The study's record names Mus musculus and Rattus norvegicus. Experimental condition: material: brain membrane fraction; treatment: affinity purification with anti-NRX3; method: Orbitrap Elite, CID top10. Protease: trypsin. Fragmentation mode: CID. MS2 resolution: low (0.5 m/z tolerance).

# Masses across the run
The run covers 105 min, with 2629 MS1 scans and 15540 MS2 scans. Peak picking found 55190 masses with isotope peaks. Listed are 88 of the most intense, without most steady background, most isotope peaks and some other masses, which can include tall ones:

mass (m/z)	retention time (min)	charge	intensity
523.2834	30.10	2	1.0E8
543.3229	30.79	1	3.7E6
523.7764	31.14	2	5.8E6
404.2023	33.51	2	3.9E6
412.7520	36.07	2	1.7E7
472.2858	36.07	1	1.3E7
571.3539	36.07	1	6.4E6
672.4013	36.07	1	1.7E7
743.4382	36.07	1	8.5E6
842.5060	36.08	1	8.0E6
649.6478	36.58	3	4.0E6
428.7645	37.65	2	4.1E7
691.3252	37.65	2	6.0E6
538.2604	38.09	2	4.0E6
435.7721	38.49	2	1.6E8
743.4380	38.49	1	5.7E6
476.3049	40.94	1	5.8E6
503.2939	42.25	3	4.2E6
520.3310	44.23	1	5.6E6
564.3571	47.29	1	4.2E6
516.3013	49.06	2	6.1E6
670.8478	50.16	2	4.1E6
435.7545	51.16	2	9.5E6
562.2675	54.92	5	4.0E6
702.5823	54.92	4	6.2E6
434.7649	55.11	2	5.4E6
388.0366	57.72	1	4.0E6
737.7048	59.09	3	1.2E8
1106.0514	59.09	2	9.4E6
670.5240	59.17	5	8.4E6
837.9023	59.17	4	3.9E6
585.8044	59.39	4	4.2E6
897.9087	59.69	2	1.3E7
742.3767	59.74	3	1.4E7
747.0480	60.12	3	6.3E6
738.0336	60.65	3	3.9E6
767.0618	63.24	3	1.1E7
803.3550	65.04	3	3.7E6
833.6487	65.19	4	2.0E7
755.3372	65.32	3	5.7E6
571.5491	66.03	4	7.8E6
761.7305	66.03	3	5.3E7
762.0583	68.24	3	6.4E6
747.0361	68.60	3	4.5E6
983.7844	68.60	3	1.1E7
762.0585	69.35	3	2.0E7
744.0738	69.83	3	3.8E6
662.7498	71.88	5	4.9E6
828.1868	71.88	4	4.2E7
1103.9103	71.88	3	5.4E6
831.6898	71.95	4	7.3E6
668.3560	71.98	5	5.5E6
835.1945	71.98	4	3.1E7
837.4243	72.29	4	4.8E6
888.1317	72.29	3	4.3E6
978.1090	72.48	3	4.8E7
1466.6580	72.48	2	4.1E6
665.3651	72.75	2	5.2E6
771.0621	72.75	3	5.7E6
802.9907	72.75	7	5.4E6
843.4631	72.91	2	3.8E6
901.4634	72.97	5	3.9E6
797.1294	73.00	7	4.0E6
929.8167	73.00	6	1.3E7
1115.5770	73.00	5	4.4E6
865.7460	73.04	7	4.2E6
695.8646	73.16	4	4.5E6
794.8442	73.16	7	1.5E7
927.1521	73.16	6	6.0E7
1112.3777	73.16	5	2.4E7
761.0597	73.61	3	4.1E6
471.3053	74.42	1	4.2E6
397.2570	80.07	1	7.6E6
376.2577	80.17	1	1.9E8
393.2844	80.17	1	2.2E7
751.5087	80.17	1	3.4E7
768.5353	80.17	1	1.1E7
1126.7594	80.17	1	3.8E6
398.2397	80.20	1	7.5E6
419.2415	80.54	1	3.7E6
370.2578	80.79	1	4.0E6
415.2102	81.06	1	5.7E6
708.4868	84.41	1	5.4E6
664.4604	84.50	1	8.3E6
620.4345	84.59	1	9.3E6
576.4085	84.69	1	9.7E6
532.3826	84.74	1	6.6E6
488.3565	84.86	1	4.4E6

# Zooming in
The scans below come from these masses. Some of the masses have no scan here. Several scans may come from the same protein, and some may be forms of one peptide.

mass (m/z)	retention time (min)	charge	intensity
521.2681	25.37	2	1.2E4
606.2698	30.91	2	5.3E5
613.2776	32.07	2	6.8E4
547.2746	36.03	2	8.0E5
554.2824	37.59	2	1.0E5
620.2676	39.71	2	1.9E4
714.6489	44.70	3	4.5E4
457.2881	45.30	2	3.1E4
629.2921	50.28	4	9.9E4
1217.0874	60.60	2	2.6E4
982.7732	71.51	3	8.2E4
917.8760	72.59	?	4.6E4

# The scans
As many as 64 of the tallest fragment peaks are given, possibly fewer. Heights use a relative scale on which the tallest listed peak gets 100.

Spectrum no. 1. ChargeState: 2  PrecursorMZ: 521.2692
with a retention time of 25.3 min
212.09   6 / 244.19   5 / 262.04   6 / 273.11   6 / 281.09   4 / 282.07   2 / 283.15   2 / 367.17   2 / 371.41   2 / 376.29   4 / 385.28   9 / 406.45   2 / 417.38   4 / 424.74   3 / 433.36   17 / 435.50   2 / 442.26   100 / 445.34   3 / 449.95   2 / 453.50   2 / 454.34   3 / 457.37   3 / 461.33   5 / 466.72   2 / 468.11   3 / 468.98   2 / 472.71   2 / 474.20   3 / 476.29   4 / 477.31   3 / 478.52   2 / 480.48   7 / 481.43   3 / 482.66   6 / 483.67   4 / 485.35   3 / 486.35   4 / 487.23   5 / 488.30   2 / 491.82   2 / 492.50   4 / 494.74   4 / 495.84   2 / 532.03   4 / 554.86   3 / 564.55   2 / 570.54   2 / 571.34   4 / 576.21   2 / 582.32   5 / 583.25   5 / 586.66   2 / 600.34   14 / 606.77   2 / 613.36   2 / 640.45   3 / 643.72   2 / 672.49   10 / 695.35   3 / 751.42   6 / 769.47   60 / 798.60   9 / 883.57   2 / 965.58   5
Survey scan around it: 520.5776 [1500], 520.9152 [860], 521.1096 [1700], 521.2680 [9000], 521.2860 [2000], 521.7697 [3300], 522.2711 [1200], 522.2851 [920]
Shortlist:
* SANPTEPGIR | confident, 99%
Protein: Isoform 18 of Neurexin-3 (Nrxn3, Q07310-18, Rattus norvegicus) (or a close relative)
Ions assigned:
212.09   6 [?] / 244.19   5 [?] / 262.04   6 [?] / 273.11   6 [b3+] / 281.09   4 [?] / 282.07   2 [?] / 283.15   2 [?] / 367.17   2 [?] / 371.41   2 [?] / 376.29   4 [?] / 385.28   9 [y7++] / 406.45   2 [?] / 417.38   4 [?] / 424.74   3 [?] / 433.36   17 [y8-H2O++] / 435.50   2 [?] / 442.26   100 [y4+] / 445.34   3 [?] / 449.95   2 [?] / 453.50   2 [?] / 454.34   3 [?] / 457.37   3 [?] / 461.33   5 [?] / 466.72   2 [?] / 468.11   3 [?] / 468.98   2 [?] / 472.71   2 [?] / 474.20   3 [?] / 476.29   4 [?] / 477.31   3 [?] / 478.52   2 [?] / 480.48   7 [?] / 481.43   3 [?] / 482.66   6 [?] / 483.67   4 [?] / 485.35   3 [?] / 486.35   4 [?] / 487.23   5 [?] / 488.30   2 [?] / 491.82   2 [?] / 492.50   4 [?] / 494.74   4 [?] / 495.84   2 [?] / 532.03   4 [?] / 554.86   3 [?] / 564.55   2 [?] / 570.54   2 [?] / 571.34   4 [y5+] / 576.21   2 [?] / 582.32   5 [b6-H2O+] / 583.25   5 [b6-NH3+] / 586.66   2 [?] / 600.34   14 [b6+] / 606.77   2 [?] / 613.36   2 [?] / 640.45   3 [?] / 643.72   2 [?] / 672.49   10 [y6+] / 695.35   3 [?] / 751.42   6 [y7-H2O+] / 769.47   60 [y7+] / 798.60   9 [?] / 883.57   2 [y8+] / 965.58   5 [?]

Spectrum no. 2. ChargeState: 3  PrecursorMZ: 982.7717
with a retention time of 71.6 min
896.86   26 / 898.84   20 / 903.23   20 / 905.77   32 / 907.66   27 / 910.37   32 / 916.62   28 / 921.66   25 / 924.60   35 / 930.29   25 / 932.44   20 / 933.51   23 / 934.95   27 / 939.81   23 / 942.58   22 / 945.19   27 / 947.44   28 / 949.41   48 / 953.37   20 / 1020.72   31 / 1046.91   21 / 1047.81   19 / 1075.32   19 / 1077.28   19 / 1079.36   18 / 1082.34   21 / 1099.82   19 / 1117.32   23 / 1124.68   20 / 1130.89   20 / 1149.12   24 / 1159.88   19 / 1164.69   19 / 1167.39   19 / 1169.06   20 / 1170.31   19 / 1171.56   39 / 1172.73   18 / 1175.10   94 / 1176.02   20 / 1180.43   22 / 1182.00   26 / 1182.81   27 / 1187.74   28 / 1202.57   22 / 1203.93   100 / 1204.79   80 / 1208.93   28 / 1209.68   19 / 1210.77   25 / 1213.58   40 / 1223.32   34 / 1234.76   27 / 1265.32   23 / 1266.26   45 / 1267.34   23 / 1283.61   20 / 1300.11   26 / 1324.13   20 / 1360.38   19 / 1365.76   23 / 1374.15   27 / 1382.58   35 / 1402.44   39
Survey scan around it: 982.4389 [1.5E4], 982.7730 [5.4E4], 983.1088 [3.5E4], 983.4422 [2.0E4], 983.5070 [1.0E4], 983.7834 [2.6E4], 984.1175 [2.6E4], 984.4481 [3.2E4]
Shortlist:
* SMSGHSGPGHMMNRGGMSGR(me2)GSFAPGGASR | unlikely, 15%
* SMSGHSGPGHMMNR(me2)GGMSGRGSFAPGGASR | unlikely, 15%
* C(cam)GEC(cam)GKAFTIYSTFMNHQRTHSGEK | unlikely, 5%
* SMSGHSGPGHMMNRGGMSGRGSFAPGGASR(me2) | unlikely, 5%
Protein: Scaffold attachment factor B1 (Safb, D3YXK2), if the peptide is right
Ions assigned under the best match:
896.86   26 [?] / 898.84   20 [?] / 903.23   20 [?] / 905.77   32 [?] / 907.66   27 [?] / 910.37   32 [y28+++] / 916.62   28 [?] / 921.66   25 [?] / 924.60   35 [?] / 930.29   25 [?] / 932.44   20 [?] / 933.51   23 [?] / 934.95   27 [?] / 939.81   23 [?] / 942.58   22 [?] / 945.19   27 [?] / 947.44   28 [?] / 949.41   48 [?] / 953.37   20 [?] / 1020.72   31 [b20++] / 1046.91   21 [?] / 1047.81   19 [?] / 1075.32   19 [y21++] / 1077.28   19 [?] / 1079.36   18 [?] / 1082.34   21 [?] / 1099.82   19 [?] / 1117.32   23 [?] / 1124.68   20 [?] / 1130.89   20 [?] / 1149.12   24 [?] / 1159.88   19 [?] / 1164.69   19 [?] / 1167.39   19 [?] / 1169.06   20 [?] / 1170.31   19 [?] / 1171.56   39 [?] / 1172.73   18 [?] / 1175.10   94 [?] / 1176.02   20 [?] / 1180.43   22 [?] / 1182.00   26 [?] / 1182.81   27 [?] / 1187.74   28 [?] / 1202.57   22 [?] / 1203.93   100 [?] / 1204.79   80 [?] / 1208.93   28 [?] / 1209.68   19 [?] / 1210.77   25 [?] / 1213.58   40 [?] / 1223.32   34 [?] / 1234.76   27 [y13+] / 1265.32   23 [?] / 1266.26   45 [?] / 1267.34   23 [?] / 1283.61   20 [?] / 1300.11   26 [?] / 1324.13   20 [?] / 1360.38   19 [?] / 1365.76   23 [y14+] / 1374.15   27 [?] / 1382.58   35 [?] / 1402.44   39 [?]

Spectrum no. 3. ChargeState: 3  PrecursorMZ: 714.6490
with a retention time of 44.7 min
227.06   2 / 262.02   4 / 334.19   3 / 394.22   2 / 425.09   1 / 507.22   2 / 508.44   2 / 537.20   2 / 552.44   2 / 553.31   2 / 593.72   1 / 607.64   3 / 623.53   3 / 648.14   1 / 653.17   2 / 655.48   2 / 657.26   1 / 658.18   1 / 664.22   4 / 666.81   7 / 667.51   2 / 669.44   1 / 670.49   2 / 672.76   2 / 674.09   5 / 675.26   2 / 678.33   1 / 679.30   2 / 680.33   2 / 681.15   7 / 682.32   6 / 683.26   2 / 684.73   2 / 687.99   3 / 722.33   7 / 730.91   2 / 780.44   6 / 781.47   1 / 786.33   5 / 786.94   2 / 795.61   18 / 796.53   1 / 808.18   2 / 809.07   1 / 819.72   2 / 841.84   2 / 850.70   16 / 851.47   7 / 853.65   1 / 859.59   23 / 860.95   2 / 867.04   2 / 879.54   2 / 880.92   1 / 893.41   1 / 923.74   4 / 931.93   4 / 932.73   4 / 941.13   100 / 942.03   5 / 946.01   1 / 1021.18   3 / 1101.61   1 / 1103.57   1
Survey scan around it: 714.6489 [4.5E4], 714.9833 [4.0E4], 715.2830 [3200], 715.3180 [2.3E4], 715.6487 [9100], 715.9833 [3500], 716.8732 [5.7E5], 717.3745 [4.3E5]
Shortlist:
* TC(cam)YQEQTQSHVSWLC(cam)SK | confident, 99%
Protein: Neurexophilin-1 (Nxph1, Q61200)
Ions assigned:
227.06   2 [?] / 262.02   4 [b2+] / 334.19   3 [?] / 394.22   2 [?] / 425.09   1 [?] / 507.22   2 [?] / 508.44   2 [?] / 537.20   2 [?] / 552.44   2 [y9++] / 553.31   2 [?] / 593.72   1 [?] / 607.64   3 [?] / 623.53   3 [?] / 648.14   1 [?] / 653.17   2 [?] / 655.48   2 [?] / 657.26   1 [?] / 658.18   1 [?] / 664.22   4 [b5-H2O+] / 666.81   7 [y11++] / 667.51   2 [?] / 669.44   1 [?] / 670.49   2 [?] / 672.76   2 [?] / 674.09   5 [?] / 675.26   2 [?] / 678.33   1 [?] / 679.30   2 [?] / 680.33   2 [?] / 681.15   7 [?] / 682.32   6 [?] / 683.26   2 [?] / 684.73   2 [?] / 687.99   3 [?] / 722.33   7 [?] / 730.91   2 [y12++] / 780.44   6 [y6+] / 781.47   1 [y6+ 13C] / 786.33   5 [?] / 786.94   2 [?] / 795.61   18 [y13++] / 796.53   1 [?] / 808.18   2 [?] / 809.07   1 [?] / 819.72   2 [?] / 841.84   2 [?] / 850.70   16 [y14-H2O++] / 851.47   7 [?] / 853.65   1 [?] / 859.59   23 [y14++] / 860.95   2 [?] / 867.04   2 [?] / 879.54   2 [y7+] / 880.92   1 [?] / 893.41   1 [?] / 923.74   4 [?] / 931.93   4 [?] / 932.73   4 [?] / 941.13   100 [y15++] / 942.03   5 [?] / 946.01   1 [?] / 1021.18   3 [y16++] / 1101.61   1 [?] / 1103.57   1 [?]

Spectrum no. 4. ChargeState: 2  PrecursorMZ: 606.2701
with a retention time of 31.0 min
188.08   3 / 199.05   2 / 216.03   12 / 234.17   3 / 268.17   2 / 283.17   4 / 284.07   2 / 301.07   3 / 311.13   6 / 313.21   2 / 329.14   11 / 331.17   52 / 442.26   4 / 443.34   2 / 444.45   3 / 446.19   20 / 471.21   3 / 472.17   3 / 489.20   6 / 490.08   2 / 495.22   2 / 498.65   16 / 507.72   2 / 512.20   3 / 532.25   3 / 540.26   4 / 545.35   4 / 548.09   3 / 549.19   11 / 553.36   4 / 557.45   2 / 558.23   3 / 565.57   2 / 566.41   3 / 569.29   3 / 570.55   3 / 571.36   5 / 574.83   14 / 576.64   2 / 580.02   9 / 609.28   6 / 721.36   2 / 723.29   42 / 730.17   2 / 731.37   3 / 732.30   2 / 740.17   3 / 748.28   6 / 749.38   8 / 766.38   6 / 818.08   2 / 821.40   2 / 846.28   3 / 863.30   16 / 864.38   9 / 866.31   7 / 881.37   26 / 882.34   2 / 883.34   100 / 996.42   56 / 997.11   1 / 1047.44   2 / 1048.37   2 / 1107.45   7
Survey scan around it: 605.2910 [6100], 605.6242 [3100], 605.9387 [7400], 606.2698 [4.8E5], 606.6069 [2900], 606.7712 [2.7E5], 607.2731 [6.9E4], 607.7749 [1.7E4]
Shortlist:
* NTLC(cam)NYDPSK | confident, 99%
Protein: Neurexophilin-1 (Nxph1, Q61200)
Ions assigned:
188.08   3 [a2+] / 199.05   2 [b2-NH3+] / 216.03   12 [b2+] / 234.17   3 [y2+] / 268.17   2 [?] / 283.17   4 [?] / 284.07   2 [?] / 301.07   3 [a3+] / 311.13   6 [b3-H2O+] / 313.21   2 [?] / 329.14   11 [b3+] / 331.17   52 [y3+] / 442.26   4 [y7++] / 443.34   2 [?] / 444.45   3 [?] / 446.19   20 [y4+] / 471.21   3 [b4-H2O+] / 472.17   3 [b4-NH3+] / 489.20   6 [b4+] / 490.08   2 [b4+ 13C] / 495.22   2 [?] / 498.65   16 [y8++] / 507.72   2 [?] / 512.20   3 [?] / 532.25   3 [?] / 540.26   4 [?] / 545.35   4 [?] / 548.09   3 [?] / 549.19   11 [y9++] / 553.36   4 [?] / 557.45   2 [?] / 558.23   3 [?] / 565.57   2 [?] / 566.41   3 [?] / 569.29   3 [?] / 570.55   3 [?] / 571.36   5 [?] / 574.83   14 [?] / 576.64   2 [?] / 580.02   9 [?] / 609.28   6 [y5+] / 721.36   2 [?] / 723.29   42 [y6+] / 730.17   2 [?] / 731.37   3 [?] / 732.30   2 [?] / 740.17   3 [?] / 748.28   6 [b6-H2O+] / 749.38   8 [b6-NH3+] / 766.38   6 [b6+] / 818.08   2 [?] / 821.40   2 [?] / 846.28   3 [?] / 863.30   16 [b7-H2O+] / 864.38   9 [b7-H2O+ 13C] / 866.31   7 [y7-NH3+] / 881.37   26 [b7+] / 882.34   2 [b7+ 13C] / 883.34   100 [y7+] / 996.42   56 [y8+] / 997.11   1 [?] / 1047.44   2 [b9-H2O+] / 1048.37   2 [?] / 1107.45   7 [?]

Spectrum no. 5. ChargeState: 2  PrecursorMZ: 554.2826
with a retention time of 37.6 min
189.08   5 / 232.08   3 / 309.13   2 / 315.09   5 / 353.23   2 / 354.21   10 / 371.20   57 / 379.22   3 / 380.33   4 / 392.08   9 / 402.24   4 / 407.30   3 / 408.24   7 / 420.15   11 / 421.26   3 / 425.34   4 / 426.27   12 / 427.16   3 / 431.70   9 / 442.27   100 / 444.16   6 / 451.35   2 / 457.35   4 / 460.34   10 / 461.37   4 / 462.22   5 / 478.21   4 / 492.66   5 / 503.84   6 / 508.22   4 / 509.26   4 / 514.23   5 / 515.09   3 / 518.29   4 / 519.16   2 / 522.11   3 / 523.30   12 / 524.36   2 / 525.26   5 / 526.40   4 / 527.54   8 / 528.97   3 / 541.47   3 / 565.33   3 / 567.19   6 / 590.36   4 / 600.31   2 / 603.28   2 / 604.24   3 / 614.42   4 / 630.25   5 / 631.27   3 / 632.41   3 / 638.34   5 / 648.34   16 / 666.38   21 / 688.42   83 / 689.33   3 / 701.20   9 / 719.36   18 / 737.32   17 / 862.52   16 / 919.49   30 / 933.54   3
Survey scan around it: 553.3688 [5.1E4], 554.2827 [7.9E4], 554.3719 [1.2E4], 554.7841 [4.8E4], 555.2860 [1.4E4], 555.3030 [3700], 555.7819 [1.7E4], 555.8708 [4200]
Shortlist:
* TSGC(pam)FVAPVR | probable, 90%
Protein: Cerebellin-3 (Cbln3, Q9JHG0)
Ions assigned:
189.08   5 [b2+] / 232.08   3 [?] / 309.13   2 [?] / 315.09   5 [?] / 353.23   2 [y3-H2O+] / 354.21   10 [y3-NH3+] / 371.20   57 [y3+] / 379.22   3 [?] / 380.33   4 [?] / 392.08   9 [a4+] / 402.24   4 [b4-H2O+] / 407.30   3 [?] / 408.24   7 [?] / 420.15   11 [b4+] / 421.26   3 [b4+ 13C] / 425.34   4 [y4-NH3+] / 426.27   12 [?] / 427.16   3 [?] / 431.70   9 [y7++] / 442.27   100 [y4+] / 444.16   6 [?] / 451.35   2 [?] / 457.35   4 [?] / 460.34   10 [y8++] / 461.37   4 [?] / 462.22   5 [?] / 478.21   4 [?] / 492.66   5 [?] / 503.84   6 [?] / 508.22   4 [?] / 509.26   4 [?] / 514.23   5 [?] / 515.09   3 [?] / 518.29   4 [?] / 519.16   2 [?] / 522.11   3 [?] / 523.30   12 [y5-H2O+] / 524.36   2 [?] / 525.26   5 [?] / 526.40   4 [?] / 527.54   8 [?] / 528.97   3 [?] / 541.47   3 [?] / 565.33   3 [?] / 567.19   6 [b5+] / 590.36   4 [?] / 600.31   2 [?] / 603.28   2 [?] / 604.24   3 [?] / 614.42   4 [?] / 630.25   5 [?] / 631.27   3 [?] / 632.41   3 [?] / 638.34   5 [a6+] / 648.34   16 [b6-H2O+] / 666.38   21 [b6+] / 688.42   83 [y6+] / 689.33   3 [y6+ 13C] / 701.20   9 [?] / 719.36   18 [b7-H2O+] / 737.32   17 [b7+] / 862.52   16 [y7+] / 919.49   30 [y8+] / 933.54   3 [b9+]

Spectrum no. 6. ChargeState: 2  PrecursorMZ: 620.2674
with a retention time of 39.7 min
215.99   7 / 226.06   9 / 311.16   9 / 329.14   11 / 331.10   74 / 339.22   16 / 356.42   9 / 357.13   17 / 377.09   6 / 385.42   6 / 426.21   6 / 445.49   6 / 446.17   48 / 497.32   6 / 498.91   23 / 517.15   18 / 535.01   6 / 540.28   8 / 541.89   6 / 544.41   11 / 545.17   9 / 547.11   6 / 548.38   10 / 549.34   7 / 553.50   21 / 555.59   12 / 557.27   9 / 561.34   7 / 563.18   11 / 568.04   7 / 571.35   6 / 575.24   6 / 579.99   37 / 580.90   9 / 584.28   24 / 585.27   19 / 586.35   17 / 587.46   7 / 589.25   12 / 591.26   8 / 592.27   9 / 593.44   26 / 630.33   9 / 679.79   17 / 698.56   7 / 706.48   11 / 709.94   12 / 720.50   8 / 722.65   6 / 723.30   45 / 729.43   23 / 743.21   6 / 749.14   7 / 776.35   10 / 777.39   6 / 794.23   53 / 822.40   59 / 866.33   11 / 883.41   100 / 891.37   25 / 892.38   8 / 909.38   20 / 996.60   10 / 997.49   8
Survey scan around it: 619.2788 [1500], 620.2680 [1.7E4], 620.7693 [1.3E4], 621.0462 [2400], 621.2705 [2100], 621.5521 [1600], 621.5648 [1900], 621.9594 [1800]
Relative to scan 4, this peptide measures about 27.99 Da heavier. Shared peaks include that scan's y3+, y4+, y6+, y7+ and y8++. Shifted by that mass: scan 4's b3+ to 357.13, b4+ to 517.15, b6+ to 794.23, b7+ to 909.38.
Shortlist:
* (fo)-NTLC(cam)NYDPSK | likely, 80%
* NT(fo)LC(cam)NYDPSK | unlikely, 10%
Protein: Neurexophilin-1 (Nxph1, Q61200)
Ions assigned under the best match:
215.99   7 [?] / 226.06   9 [b2-H2O+] / 311.16   9 [?] / 329.14   11 [a3+] / 331.10   74 [y3+] / 339.22   16 [b3-H2O+] / 356.42   9 [?] / 357.13   17 [b3+] / 377.09   6 [?] / 385.42   6 [?] / 426.21   6 [?] / 445.49   6 [?] / 446.17   48 [y4+] / 497.32   6 [?] / 498.91   23 [y8++] / 517.15   18 [b4+] / 535.01   6 [?] / 540.28   8 [?] / 541.89   6 [?] / 544.41   11 [?] / 545.17   9 [?] / 547.11   6 [?] / 548.38   10 [?] / 549.34   7 [?] / 553.50   21 [?] / 555.59   12 [?] / 557.27   9 [?] / 561.34   7 [?] / 563.18   11 [?] / 568.04   7 [?] / 571.35   6 [?] / 575.24   6 [?] / 579.99   37 [?] / 580.90   9 [?] / 584.28   24 [?] / 585.27   19 [?] / 586.35   17 [?] / 587.46   7 [?] / 589.25   12 [?] / 591.26   8 [y5-H2O+] / 592.27   9 [y5-NH3+] / 593.44   26 [?] / 630.33   9 [?] / 679.79   17 [?] / 698.56   7 [?] / 706.48   11 [?] / 709.94   12 [?] / 720.50   8 [?] / 722.65   6 [?] / 723.30   45 [y6+] / 729.43   23 [?] / 743.21   6 [?] / 749.14   7 [?] / 776.35   10 [b6-H2O+] / 777.39   6 [?] / 794.23   53 [b6+] / 822.40   59 [?] / 866.33   11 [y7-NH3+] / 883.41   100 [y7+] / 891.37   25 [b7-H2O+] / 892.38   8 [?] / 909.38   20 [b7+] / 996.60   10 [?] / 997.49   8 [?]

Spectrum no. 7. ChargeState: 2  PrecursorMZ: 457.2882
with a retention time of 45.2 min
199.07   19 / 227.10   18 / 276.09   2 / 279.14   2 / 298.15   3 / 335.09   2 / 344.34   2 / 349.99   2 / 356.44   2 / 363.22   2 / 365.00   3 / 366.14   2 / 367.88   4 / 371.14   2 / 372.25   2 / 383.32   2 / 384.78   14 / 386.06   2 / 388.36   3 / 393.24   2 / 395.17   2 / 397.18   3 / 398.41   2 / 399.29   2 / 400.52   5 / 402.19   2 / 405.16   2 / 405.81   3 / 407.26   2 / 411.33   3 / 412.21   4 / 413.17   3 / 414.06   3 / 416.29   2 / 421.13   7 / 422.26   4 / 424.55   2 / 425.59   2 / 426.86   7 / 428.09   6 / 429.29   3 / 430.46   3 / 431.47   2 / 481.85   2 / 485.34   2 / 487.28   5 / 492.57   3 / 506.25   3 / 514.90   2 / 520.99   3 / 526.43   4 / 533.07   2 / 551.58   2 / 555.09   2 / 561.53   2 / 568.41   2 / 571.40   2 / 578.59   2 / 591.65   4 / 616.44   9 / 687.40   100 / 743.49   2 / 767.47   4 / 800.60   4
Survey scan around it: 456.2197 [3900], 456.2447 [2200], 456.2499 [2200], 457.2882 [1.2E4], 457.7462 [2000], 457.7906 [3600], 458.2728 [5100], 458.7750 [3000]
Shortlist:
* LIALDAVAK | likely, 80%
Protein: Arylacetamide deacetylase-like 2 (Aadacl2, A0ABK0LSL4, Rattus norvegicus), if the peptide is right
Ions assigned:
199.07   19 [a2+] / 227.10   18 [b2+] / 276.09   2 [?] / 279.14   2 [?] / 298.15   3 [b3+] / 335.09   2 [?] / 344.34   2 [?] / 349.99   2 [?] / 356.44   2 [?] / 363.22   2 [?] / 365.00   3 [?] / 366.14   2 [?] / 367.88   4 [?] / 371.14   2 [?] / 372.25   2 [?] / 383.32   2 [?] / 384.78   14 [?] / 386.06   2 [?] / 388.36   3 [y4+] / 393.24   2 [b4-H2O+] / 395.17   2 [?] / 397.18   3 [?] / 398.41   2 [?] / 399.29   2 [?] / 400.52   5 [?] / 402.19   2 [?] / 405.16   2 [?] / 405.81   3 [?] / 407.26   2 [?] / 411.33   3 [b4+] / 412.21   4 [?] / 413.17   3 [?] / 414.06   3 [?] / 416.29   2 [?] / 421.13   7 [?] / 422.26   4 [?] / 424.55   2 [?] / 425.59   2 [?] / 426.86   7 [?] / 428.09   6 [?] / 429.29   3 [?] / 430.46   3 [?] / 431.47   2 [?] / 481.85   2 [?] / 485.34   2 [y5-H2O+] / 487.28   5 [?] / 492.57   3 [?] / 506.25   3 [?] / 514.90   2 [?] / 520.99   3 [?] / 526.43   4 [b5+] / 533.07   2 [?] / 551.58   2 [?] / 555.09   2 [?] / 561.53   2 [?] / 568.41   2 [?] / 571.40   2 [?] / 578.59   2 [?] / 591.65   4 [?] / 616.44   9 [y6+] / 687.40   100 [y7+] / 743.49   2 [?] / 767.47   4 [b8+] / 800.60   4 [y8+]

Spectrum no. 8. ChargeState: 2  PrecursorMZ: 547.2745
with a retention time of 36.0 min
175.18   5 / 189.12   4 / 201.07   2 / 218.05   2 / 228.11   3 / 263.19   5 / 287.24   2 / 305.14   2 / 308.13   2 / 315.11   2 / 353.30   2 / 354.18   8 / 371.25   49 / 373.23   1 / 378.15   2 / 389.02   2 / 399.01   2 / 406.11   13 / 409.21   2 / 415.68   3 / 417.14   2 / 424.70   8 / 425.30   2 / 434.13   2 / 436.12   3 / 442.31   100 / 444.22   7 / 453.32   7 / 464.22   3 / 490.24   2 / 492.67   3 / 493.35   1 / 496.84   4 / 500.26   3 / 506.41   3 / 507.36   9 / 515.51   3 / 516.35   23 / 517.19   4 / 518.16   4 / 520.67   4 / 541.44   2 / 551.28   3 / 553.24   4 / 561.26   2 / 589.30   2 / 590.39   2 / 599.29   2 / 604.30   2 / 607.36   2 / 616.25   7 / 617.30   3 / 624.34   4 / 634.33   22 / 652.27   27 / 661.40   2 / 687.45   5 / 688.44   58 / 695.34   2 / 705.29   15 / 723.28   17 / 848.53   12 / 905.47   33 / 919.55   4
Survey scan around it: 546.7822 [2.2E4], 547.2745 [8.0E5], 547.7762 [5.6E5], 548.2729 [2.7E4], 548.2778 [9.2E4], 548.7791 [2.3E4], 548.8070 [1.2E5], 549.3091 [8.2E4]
Against scan 5, this peptide measures about 14.02 Da lighter. The peaks in common include that scan's b2+, y3+, y4+ and y6+. Shifted by that mass: that scan's b4+ to 406.11, b5+ to 553.24, b6+ to 652.27, b7+ to 723.28, b9+ to 919.55.
Shortlist:
* TSGC(cam)FVAPVR | confident, 99%
Protein: Cerebellin-3 (Cbln3, Q9JHG0)
Ions assigned:
175.18   5 [y1+] / 189.12   4 [b2+] / 201.07   2 [?] / 218.05   2 [a3+] / 228.11   3 [b3-H2O+] / 263.19   5 [?] / 287.24   2 [?] / 305.14   2 [?] / 308.13   2 [?] / 315.11   2 [?] / 353.30   2 [?] / 354.18   8 [y3-NH3+] / 371.25   49 [y3+] / 373.23   1 [?] / 378.15   2 [?] / 389.02   2 [?] / 399.01   2 [?] / 406.11   13 [b4+] / 409.21   2 [?] / 415.68   3 [?] / 417.14   2 [?] / 424.70   8 [?] / 425.30   2 [?] / 434.13   2 [?] / 436.12   3 [?] / 442.31   100 [y4+] / 444.22   7 [?] / 453.32   7 [y8++] / 464.22   3 [?] / 490.24   2 [?] / 492.67   3 [?] / 493.35   1 [?] / 496.84   4 [y9++] / 500.26   3 [?] / 506.41   3 [?] / 507.36   9 [?] / 515.51   3 [?] / 516.35   23 [?] / 517.19   4 [?] / 518.16   4 [?] / 520.67   4 [?] / 541.44   2 [?] / 551.28   3 [?] / 553.24   4 [b5+] / 561.26   2 [?] / 589.30   2 [?] / 590.39   2 [?] / 599.29   2 [?] / 604.30   2 [?] / 607.36   2 [?] / 616.25   7 [?] / 617.30   3 [?] / 624.34   4 [a6+] / 634.33   22 [b6-H2O+] / 652.27   27 [b6+] / 661.40   2 [?] / 687.45   5 [?] / 688.44   58 [y6+] / 695.34   2 [?] / 705.29   15 [b7-H2O+] / 723.28   17 [b7+] / 848.53   12 [y7+] / 905.47   33 [y8+] / 919.55   4 [b9+]

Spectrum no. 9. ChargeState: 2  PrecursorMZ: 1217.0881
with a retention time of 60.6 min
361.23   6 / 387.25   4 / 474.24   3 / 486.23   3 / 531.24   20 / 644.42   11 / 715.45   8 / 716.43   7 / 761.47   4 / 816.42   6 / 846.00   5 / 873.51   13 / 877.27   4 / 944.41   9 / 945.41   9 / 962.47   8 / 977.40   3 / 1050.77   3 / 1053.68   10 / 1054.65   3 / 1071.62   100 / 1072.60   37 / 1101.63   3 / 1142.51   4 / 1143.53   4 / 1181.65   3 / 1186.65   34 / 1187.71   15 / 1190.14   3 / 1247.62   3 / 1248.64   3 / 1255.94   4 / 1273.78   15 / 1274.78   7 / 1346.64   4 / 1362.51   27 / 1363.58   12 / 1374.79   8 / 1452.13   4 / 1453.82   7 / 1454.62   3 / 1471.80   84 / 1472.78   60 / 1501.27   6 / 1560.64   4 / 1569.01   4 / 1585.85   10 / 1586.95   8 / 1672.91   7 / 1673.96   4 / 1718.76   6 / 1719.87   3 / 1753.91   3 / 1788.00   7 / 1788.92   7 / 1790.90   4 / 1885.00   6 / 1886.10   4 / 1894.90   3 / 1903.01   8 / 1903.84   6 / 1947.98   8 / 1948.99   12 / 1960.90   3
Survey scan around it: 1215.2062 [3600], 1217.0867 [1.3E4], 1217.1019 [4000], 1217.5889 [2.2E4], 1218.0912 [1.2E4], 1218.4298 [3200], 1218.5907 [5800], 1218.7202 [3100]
Shortlist:
* C(pam)LVVC(cam)DSNPTSDPTGTALGISVR | likely, 70%
Protein: Cerebellin-1 (Cbln1, Q9R171), if the peptide is right
Ions assigned:
361.23   6 [y3+] / 387.25   4 [b3+] / 474.24   3 [y4+] / 486.23   3 [b4+] / 531.24   20 [y5+] / 644.42   11 [y6+] / 715.45   8 [y7+] / 716.43   7 [?] / 761.47   4 [b6+] / 816.42   6 [y8+] / 846.00   5 [?] / 873.51   13 [y9+] / 877.27   4 [?] / 944.41   9 [b8-H2O+] / 945.41   9 [b8-NH3+] / 962.47   8 [b8+] / 977.40   3 [?] / 1050.77   3 [?] / 1053.68   10 [y11-H2O+] / 1054.65   3 [?] / 1071.62   100 [y11+] / 1072.60   37 [y11+ 13C] / 1101.63   3 [?] / 1142.51   4 [b10-H2O+] / 1143.53   4 [b10-NH3+] / 1181.65   3 [?] / 1186.65   34 [y12+] / 1187.71   15 [y12+ 13C] / 1190.14   3 [?] / 1247.62   3 [b11+] / 1248.64   3 [b11+ 13C] / 1255.94   4 [?] / 1273.78   15 [y13+] / 1274.78   7 [y13+ 13C] / 1346.64   4 [?] / 1362.51   27 [b12+] / 1363.58   12 [b12+ 13C] / 1374.79   8 [y14+] / 1452.13   4 [?] / 1453.82   7 [y15-H2O+] / 1454.62   3 [y15-H2O+ 13C] / 1471.80   84 [y15+] / 1472.78   60 [y15+ 13C] / 1501.27   6 [?] / 1560.64   4 [b14+] / 1569.01   4 [?] / 1585.85   10 [y16+] / 1586.95   8 [y16+ 13C] / 1672.91   7 [y17+] / 1673.96   4 [y17+ 13C] / 1718.76   6 [b16+] / 1719.87   3 [b16+ 13C] / 1753.91   3 [?] / 1788.00   7 [y18+] / 1788.92   7 [y18+ 13C] / 1790.90   4 [?] / 1885.00   6 [b18-H2O+] / 1886.10   4 [b18-H2O+ 13C] / 1894.90   3 [?] / 1903.01   8 [b18+] / 1903.84   6 [b18+ 13C] / 1947.98   8 [y19+] / 1948.99   12 [y19+ 13C] / 1960.90   3 [?]

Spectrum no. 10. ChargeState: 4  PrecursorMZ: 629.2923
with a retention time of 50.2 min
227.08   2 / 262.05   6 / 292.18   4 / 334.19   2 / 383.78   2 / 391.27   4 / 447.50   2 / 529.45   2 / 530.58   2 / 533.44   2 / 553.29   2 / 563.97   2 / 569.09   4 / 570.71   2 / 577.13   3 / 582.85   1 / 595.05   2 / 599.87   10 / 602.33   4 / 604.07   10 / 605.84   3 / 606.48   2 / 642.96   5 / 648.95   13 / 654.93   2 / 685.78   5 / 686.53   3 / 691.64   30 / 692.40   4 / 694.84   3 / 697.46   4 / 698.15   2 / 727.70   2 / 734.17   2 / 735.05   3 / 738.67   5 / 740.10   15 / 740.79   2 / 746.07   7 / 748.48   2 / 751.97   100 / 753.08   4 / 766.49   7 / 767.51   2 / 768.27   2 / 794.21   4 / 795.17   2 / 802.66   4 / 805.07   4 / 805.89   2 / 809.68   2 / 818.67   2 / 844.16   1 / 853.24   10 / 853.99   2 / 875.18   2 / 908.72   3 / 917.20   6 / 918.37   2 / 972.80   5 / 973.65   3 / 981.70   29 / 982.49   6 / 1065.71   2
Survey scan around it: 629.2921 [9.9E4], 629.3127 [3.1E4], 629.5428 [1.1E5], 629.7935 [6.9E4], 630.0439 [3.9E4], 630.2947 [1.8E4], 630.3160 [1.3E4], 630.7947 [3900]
Against scan 3, the neutral mass is about 372.21 Da heavier. The peaks in common include that scan's b2+. Moved by the same mass, divided by the ion's charge: that scan's y9++ to 738.67 (y12++ here), y11++ to 853.24 (y14++ here), y12++ to 917.20 (y15++ here), y13++ to 981.70 (y16++ here).
Shortlist:
* TC(cam)YQEQTQSHVSWLC(cam)SKPFK | confident, 99%
Protein: Neurexophilin-1 (Nxph1, Q61200)
Ions assigned:
227.08   2 [?] / 262.05   6 [b2+] / 292.18   4 [?] / 334.19   2 [?] / 383.78   2 [?] / 391.27   4 [y3+] / 447.50   2 [?] / 529.45   2 [?] / 530.58   2 [?] / 533.44   2 [?] / 553.29   2 [?] / 563.97   2 [?] / 569.09   4 [?] / 570.71   2 [?] / 577.13   3 [?] / 582.85   1 [?] / 595.05   2 [?] / 599.87   10 [?] / 602.33   4 [?] / 604.07   10 [?] / 605.84   3 [?] / 606.48   2 [y5+] / 642.96   5 [?] / 648.95   13 [y16-H2O+++] / 654.93   2 [?] / 685.78   5 [?] / 686.53   3 [?] / 691.64   30 [y17-H2O+++] / 692.40   4 [?] / 694.84   3 [y11++] / 697.46   4 [?] / 698.15   2 [?] / 727.70   2 [?] / 734.17   2 [?] / 735.05   3 [?] / 738.67   5 [y12++] / 740.10   15 [?] / 740.79   2 [?] / 746.07   7 [?] / 748.48   2 [y6-H2O+] / 751.97   100 [y18+++] / 753.08   4 [?] / 766.49   7 [y6+] / 767.51   2 [y6+ 13C] / 768.27   2 [?] / 794.21   4 [?] / 795.17   2 [?] / 802.66   4 [y13++] / 805.07   4 [?] / 805.89   2 [?] / 809.68   2 [?] / 818.67   2 [?] / 844.16   1 [?] / 853.24   10 [y14++] / 853.99   2 [?] / 875.18   2 [?] / 908.72   3 [?] / 917.20   6 [y15++] / 918.37   2 [?] / 972.80   5 [?] / 973.65   3 [?] / 981.70   29 [y16++] / 982.49   6 [?] / 1065.71   2 [?]

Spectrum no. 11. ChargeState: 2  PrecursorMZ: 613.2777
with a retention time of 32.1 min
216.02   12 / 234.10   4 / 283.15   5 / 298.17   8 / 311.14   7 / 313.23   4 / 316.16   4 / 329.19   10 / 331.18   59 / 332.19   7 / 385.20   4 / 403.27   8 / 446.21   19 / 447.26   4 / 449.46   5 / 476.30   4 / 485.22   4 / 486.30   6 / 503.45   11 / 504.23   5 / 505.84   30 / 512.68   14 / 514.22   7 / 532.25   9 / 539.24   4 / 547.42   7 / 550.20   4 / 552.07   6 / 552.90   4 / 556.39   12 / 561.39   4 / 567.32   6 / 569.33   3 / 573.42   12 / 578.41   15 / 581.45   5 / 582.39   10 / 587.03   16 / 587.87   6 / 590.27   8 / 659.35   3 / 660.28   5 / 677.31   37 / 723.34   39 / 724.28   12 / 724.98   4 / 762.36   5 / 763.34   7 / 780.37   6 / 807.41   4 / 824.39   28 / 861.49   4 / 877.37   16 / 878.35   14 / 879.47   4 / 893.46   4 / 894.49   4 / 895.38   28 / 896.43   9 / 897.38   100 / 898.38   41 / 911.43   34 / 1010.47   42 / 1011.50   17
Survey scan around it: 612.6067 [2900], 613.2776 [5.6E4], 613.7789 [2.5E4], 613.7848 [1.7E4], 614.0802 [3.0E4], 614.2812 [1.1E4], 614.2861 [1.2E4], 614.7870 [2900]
Relative to scan 4, the neutral mass is about 14.02 Da heavier. The peaks in common include that scan's b2+, b3+, y2+, y3+, y4+ and y6+. Shifted by that mass, divided by the ion's charge: that scan's b6+ to 780.37, b7+ to 895.38, y7+ to 897.38, y8+ to 1010.47, y8++ to 505.84.
Shortlist:
* NTLC(pam)NYDPSK | probable, 90%
Protein: Neurexophilin-1 (Nxph1, Q61200)
Ions assigned:
216.02   12 [b2+] / 234.10   4 [y2+] / 283.15   5 [?] / 298.17   8 [?] / 311.14   7 [b3-H2O+] / 313.23   4 [y3-H2O+] / 316.16   4 [?] / 329.19   10 [b3+] / 331.18   59 [y3+] / 332.19   7 [?] / 385.20   4 [?] / 403.27   8 [?] / 446.21   19 [y4+] / 447.26   4 [y4+ 13C] / 449.46   5 [?] / 476.30   4 [?] / 485.22   4 [b4-H2O+] / 486.30   6 [b4-NH3+] / 503.45   11 [?] / 504.23   5 [?] / 505.84   30 [y8++] / 512.68   14 [?] / 514.22   7 [?] / 532.25   9 [?] / 539.24   4 [?] / 547.42   7 [?] / 550.20   4 [?] / 552.07   6 [?] / 552.90   4 [?] / 556.39   12 [y9++] / 561.39   4 [?] / 567.32   6 [?] / 569.33   3 [?] / 573.42   12 [?] / 578.41   15 [?] / 581.45   5 [?] / 582.39   10 [?] / 587.03   16 [?] / 587.87   6 [?] / 590.27   8 [?] / 659.35   3 [?] / 660.28   5 [?] / 677.31   37 [?] / 723.34   39 [y6+] / 724.28   12 [y6+ 13C] / 724.98   4 [?] / 762.36   5 [b6-H2O+] / 763.34   7 [b6-NH3+] / 780.37   6 [b6+] / 807.41   4 [?] / 824.39   28 [?] / 861.49   4 [?] / 877.37   16 [b7-H2O+] / 878.35   14 [?] / 879.47   4 [?] / 893.46   4 [?] / 894.49   4 [?] / 895.38   28 [b7+] / 896.43   9 [b7+ 13C] / 897.38   100 [y7+] / 898.38   41 [y7+ 13C] / 911.43   34 [?] / 1010.47   42 [y8+] / 1011.50   17 [y8+ 13C]

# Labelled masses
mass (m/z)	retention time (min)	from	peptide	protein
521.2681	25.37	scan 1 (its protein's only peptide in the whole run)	SANPTEPGIR	Nrxn3 (or a close relative) (rests on one peptide)
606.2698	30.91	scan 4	NTLC(cam)NYDPSK	Nxph1
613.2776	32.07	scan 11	NTLC(pam)NYDPSK	Nxph1
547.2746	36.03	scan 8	TSGC(cam)FVAPVR	Cbln3
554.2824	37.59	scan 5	TSGC(pam)FVAPVR	Cbln3
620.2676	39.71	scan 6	(fo)-NTLC(cam)NYDPSK (site uncertain)	Nxph1
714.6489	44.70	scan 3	TC(cam)YQEQTQSHVSWLC(cam)SK	Nxph1
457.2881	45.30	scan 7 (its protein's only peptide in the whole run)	LIALDAVAK (uncertain)	Aadacl2, if the peptide is right (rests on one peptide)
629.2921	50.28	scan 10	TC(cam)YQEQTQSHVSWLC(cam)SKPFK	Nxph1
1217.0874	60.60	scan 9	C(pam)LVVC(cam)DSNPTSDPTGTALGISVR (uncertain)	Cbln1, if the peptide is right
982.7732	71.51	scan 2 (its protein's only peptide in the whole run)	SMSGHSGPGHMMNRGGMSGR(me2)GSFAPGGASR (only a guess)	Safb, if the peptide is right (rests on one peptide)
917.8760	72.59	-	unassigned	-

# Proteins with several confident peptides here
- Scans 3, 4, 6, 10 and 11: 3 peptides of Neurexophilin-1 (Nxph1, Q61200). These scans cover residues 207-236 of its 271 residues.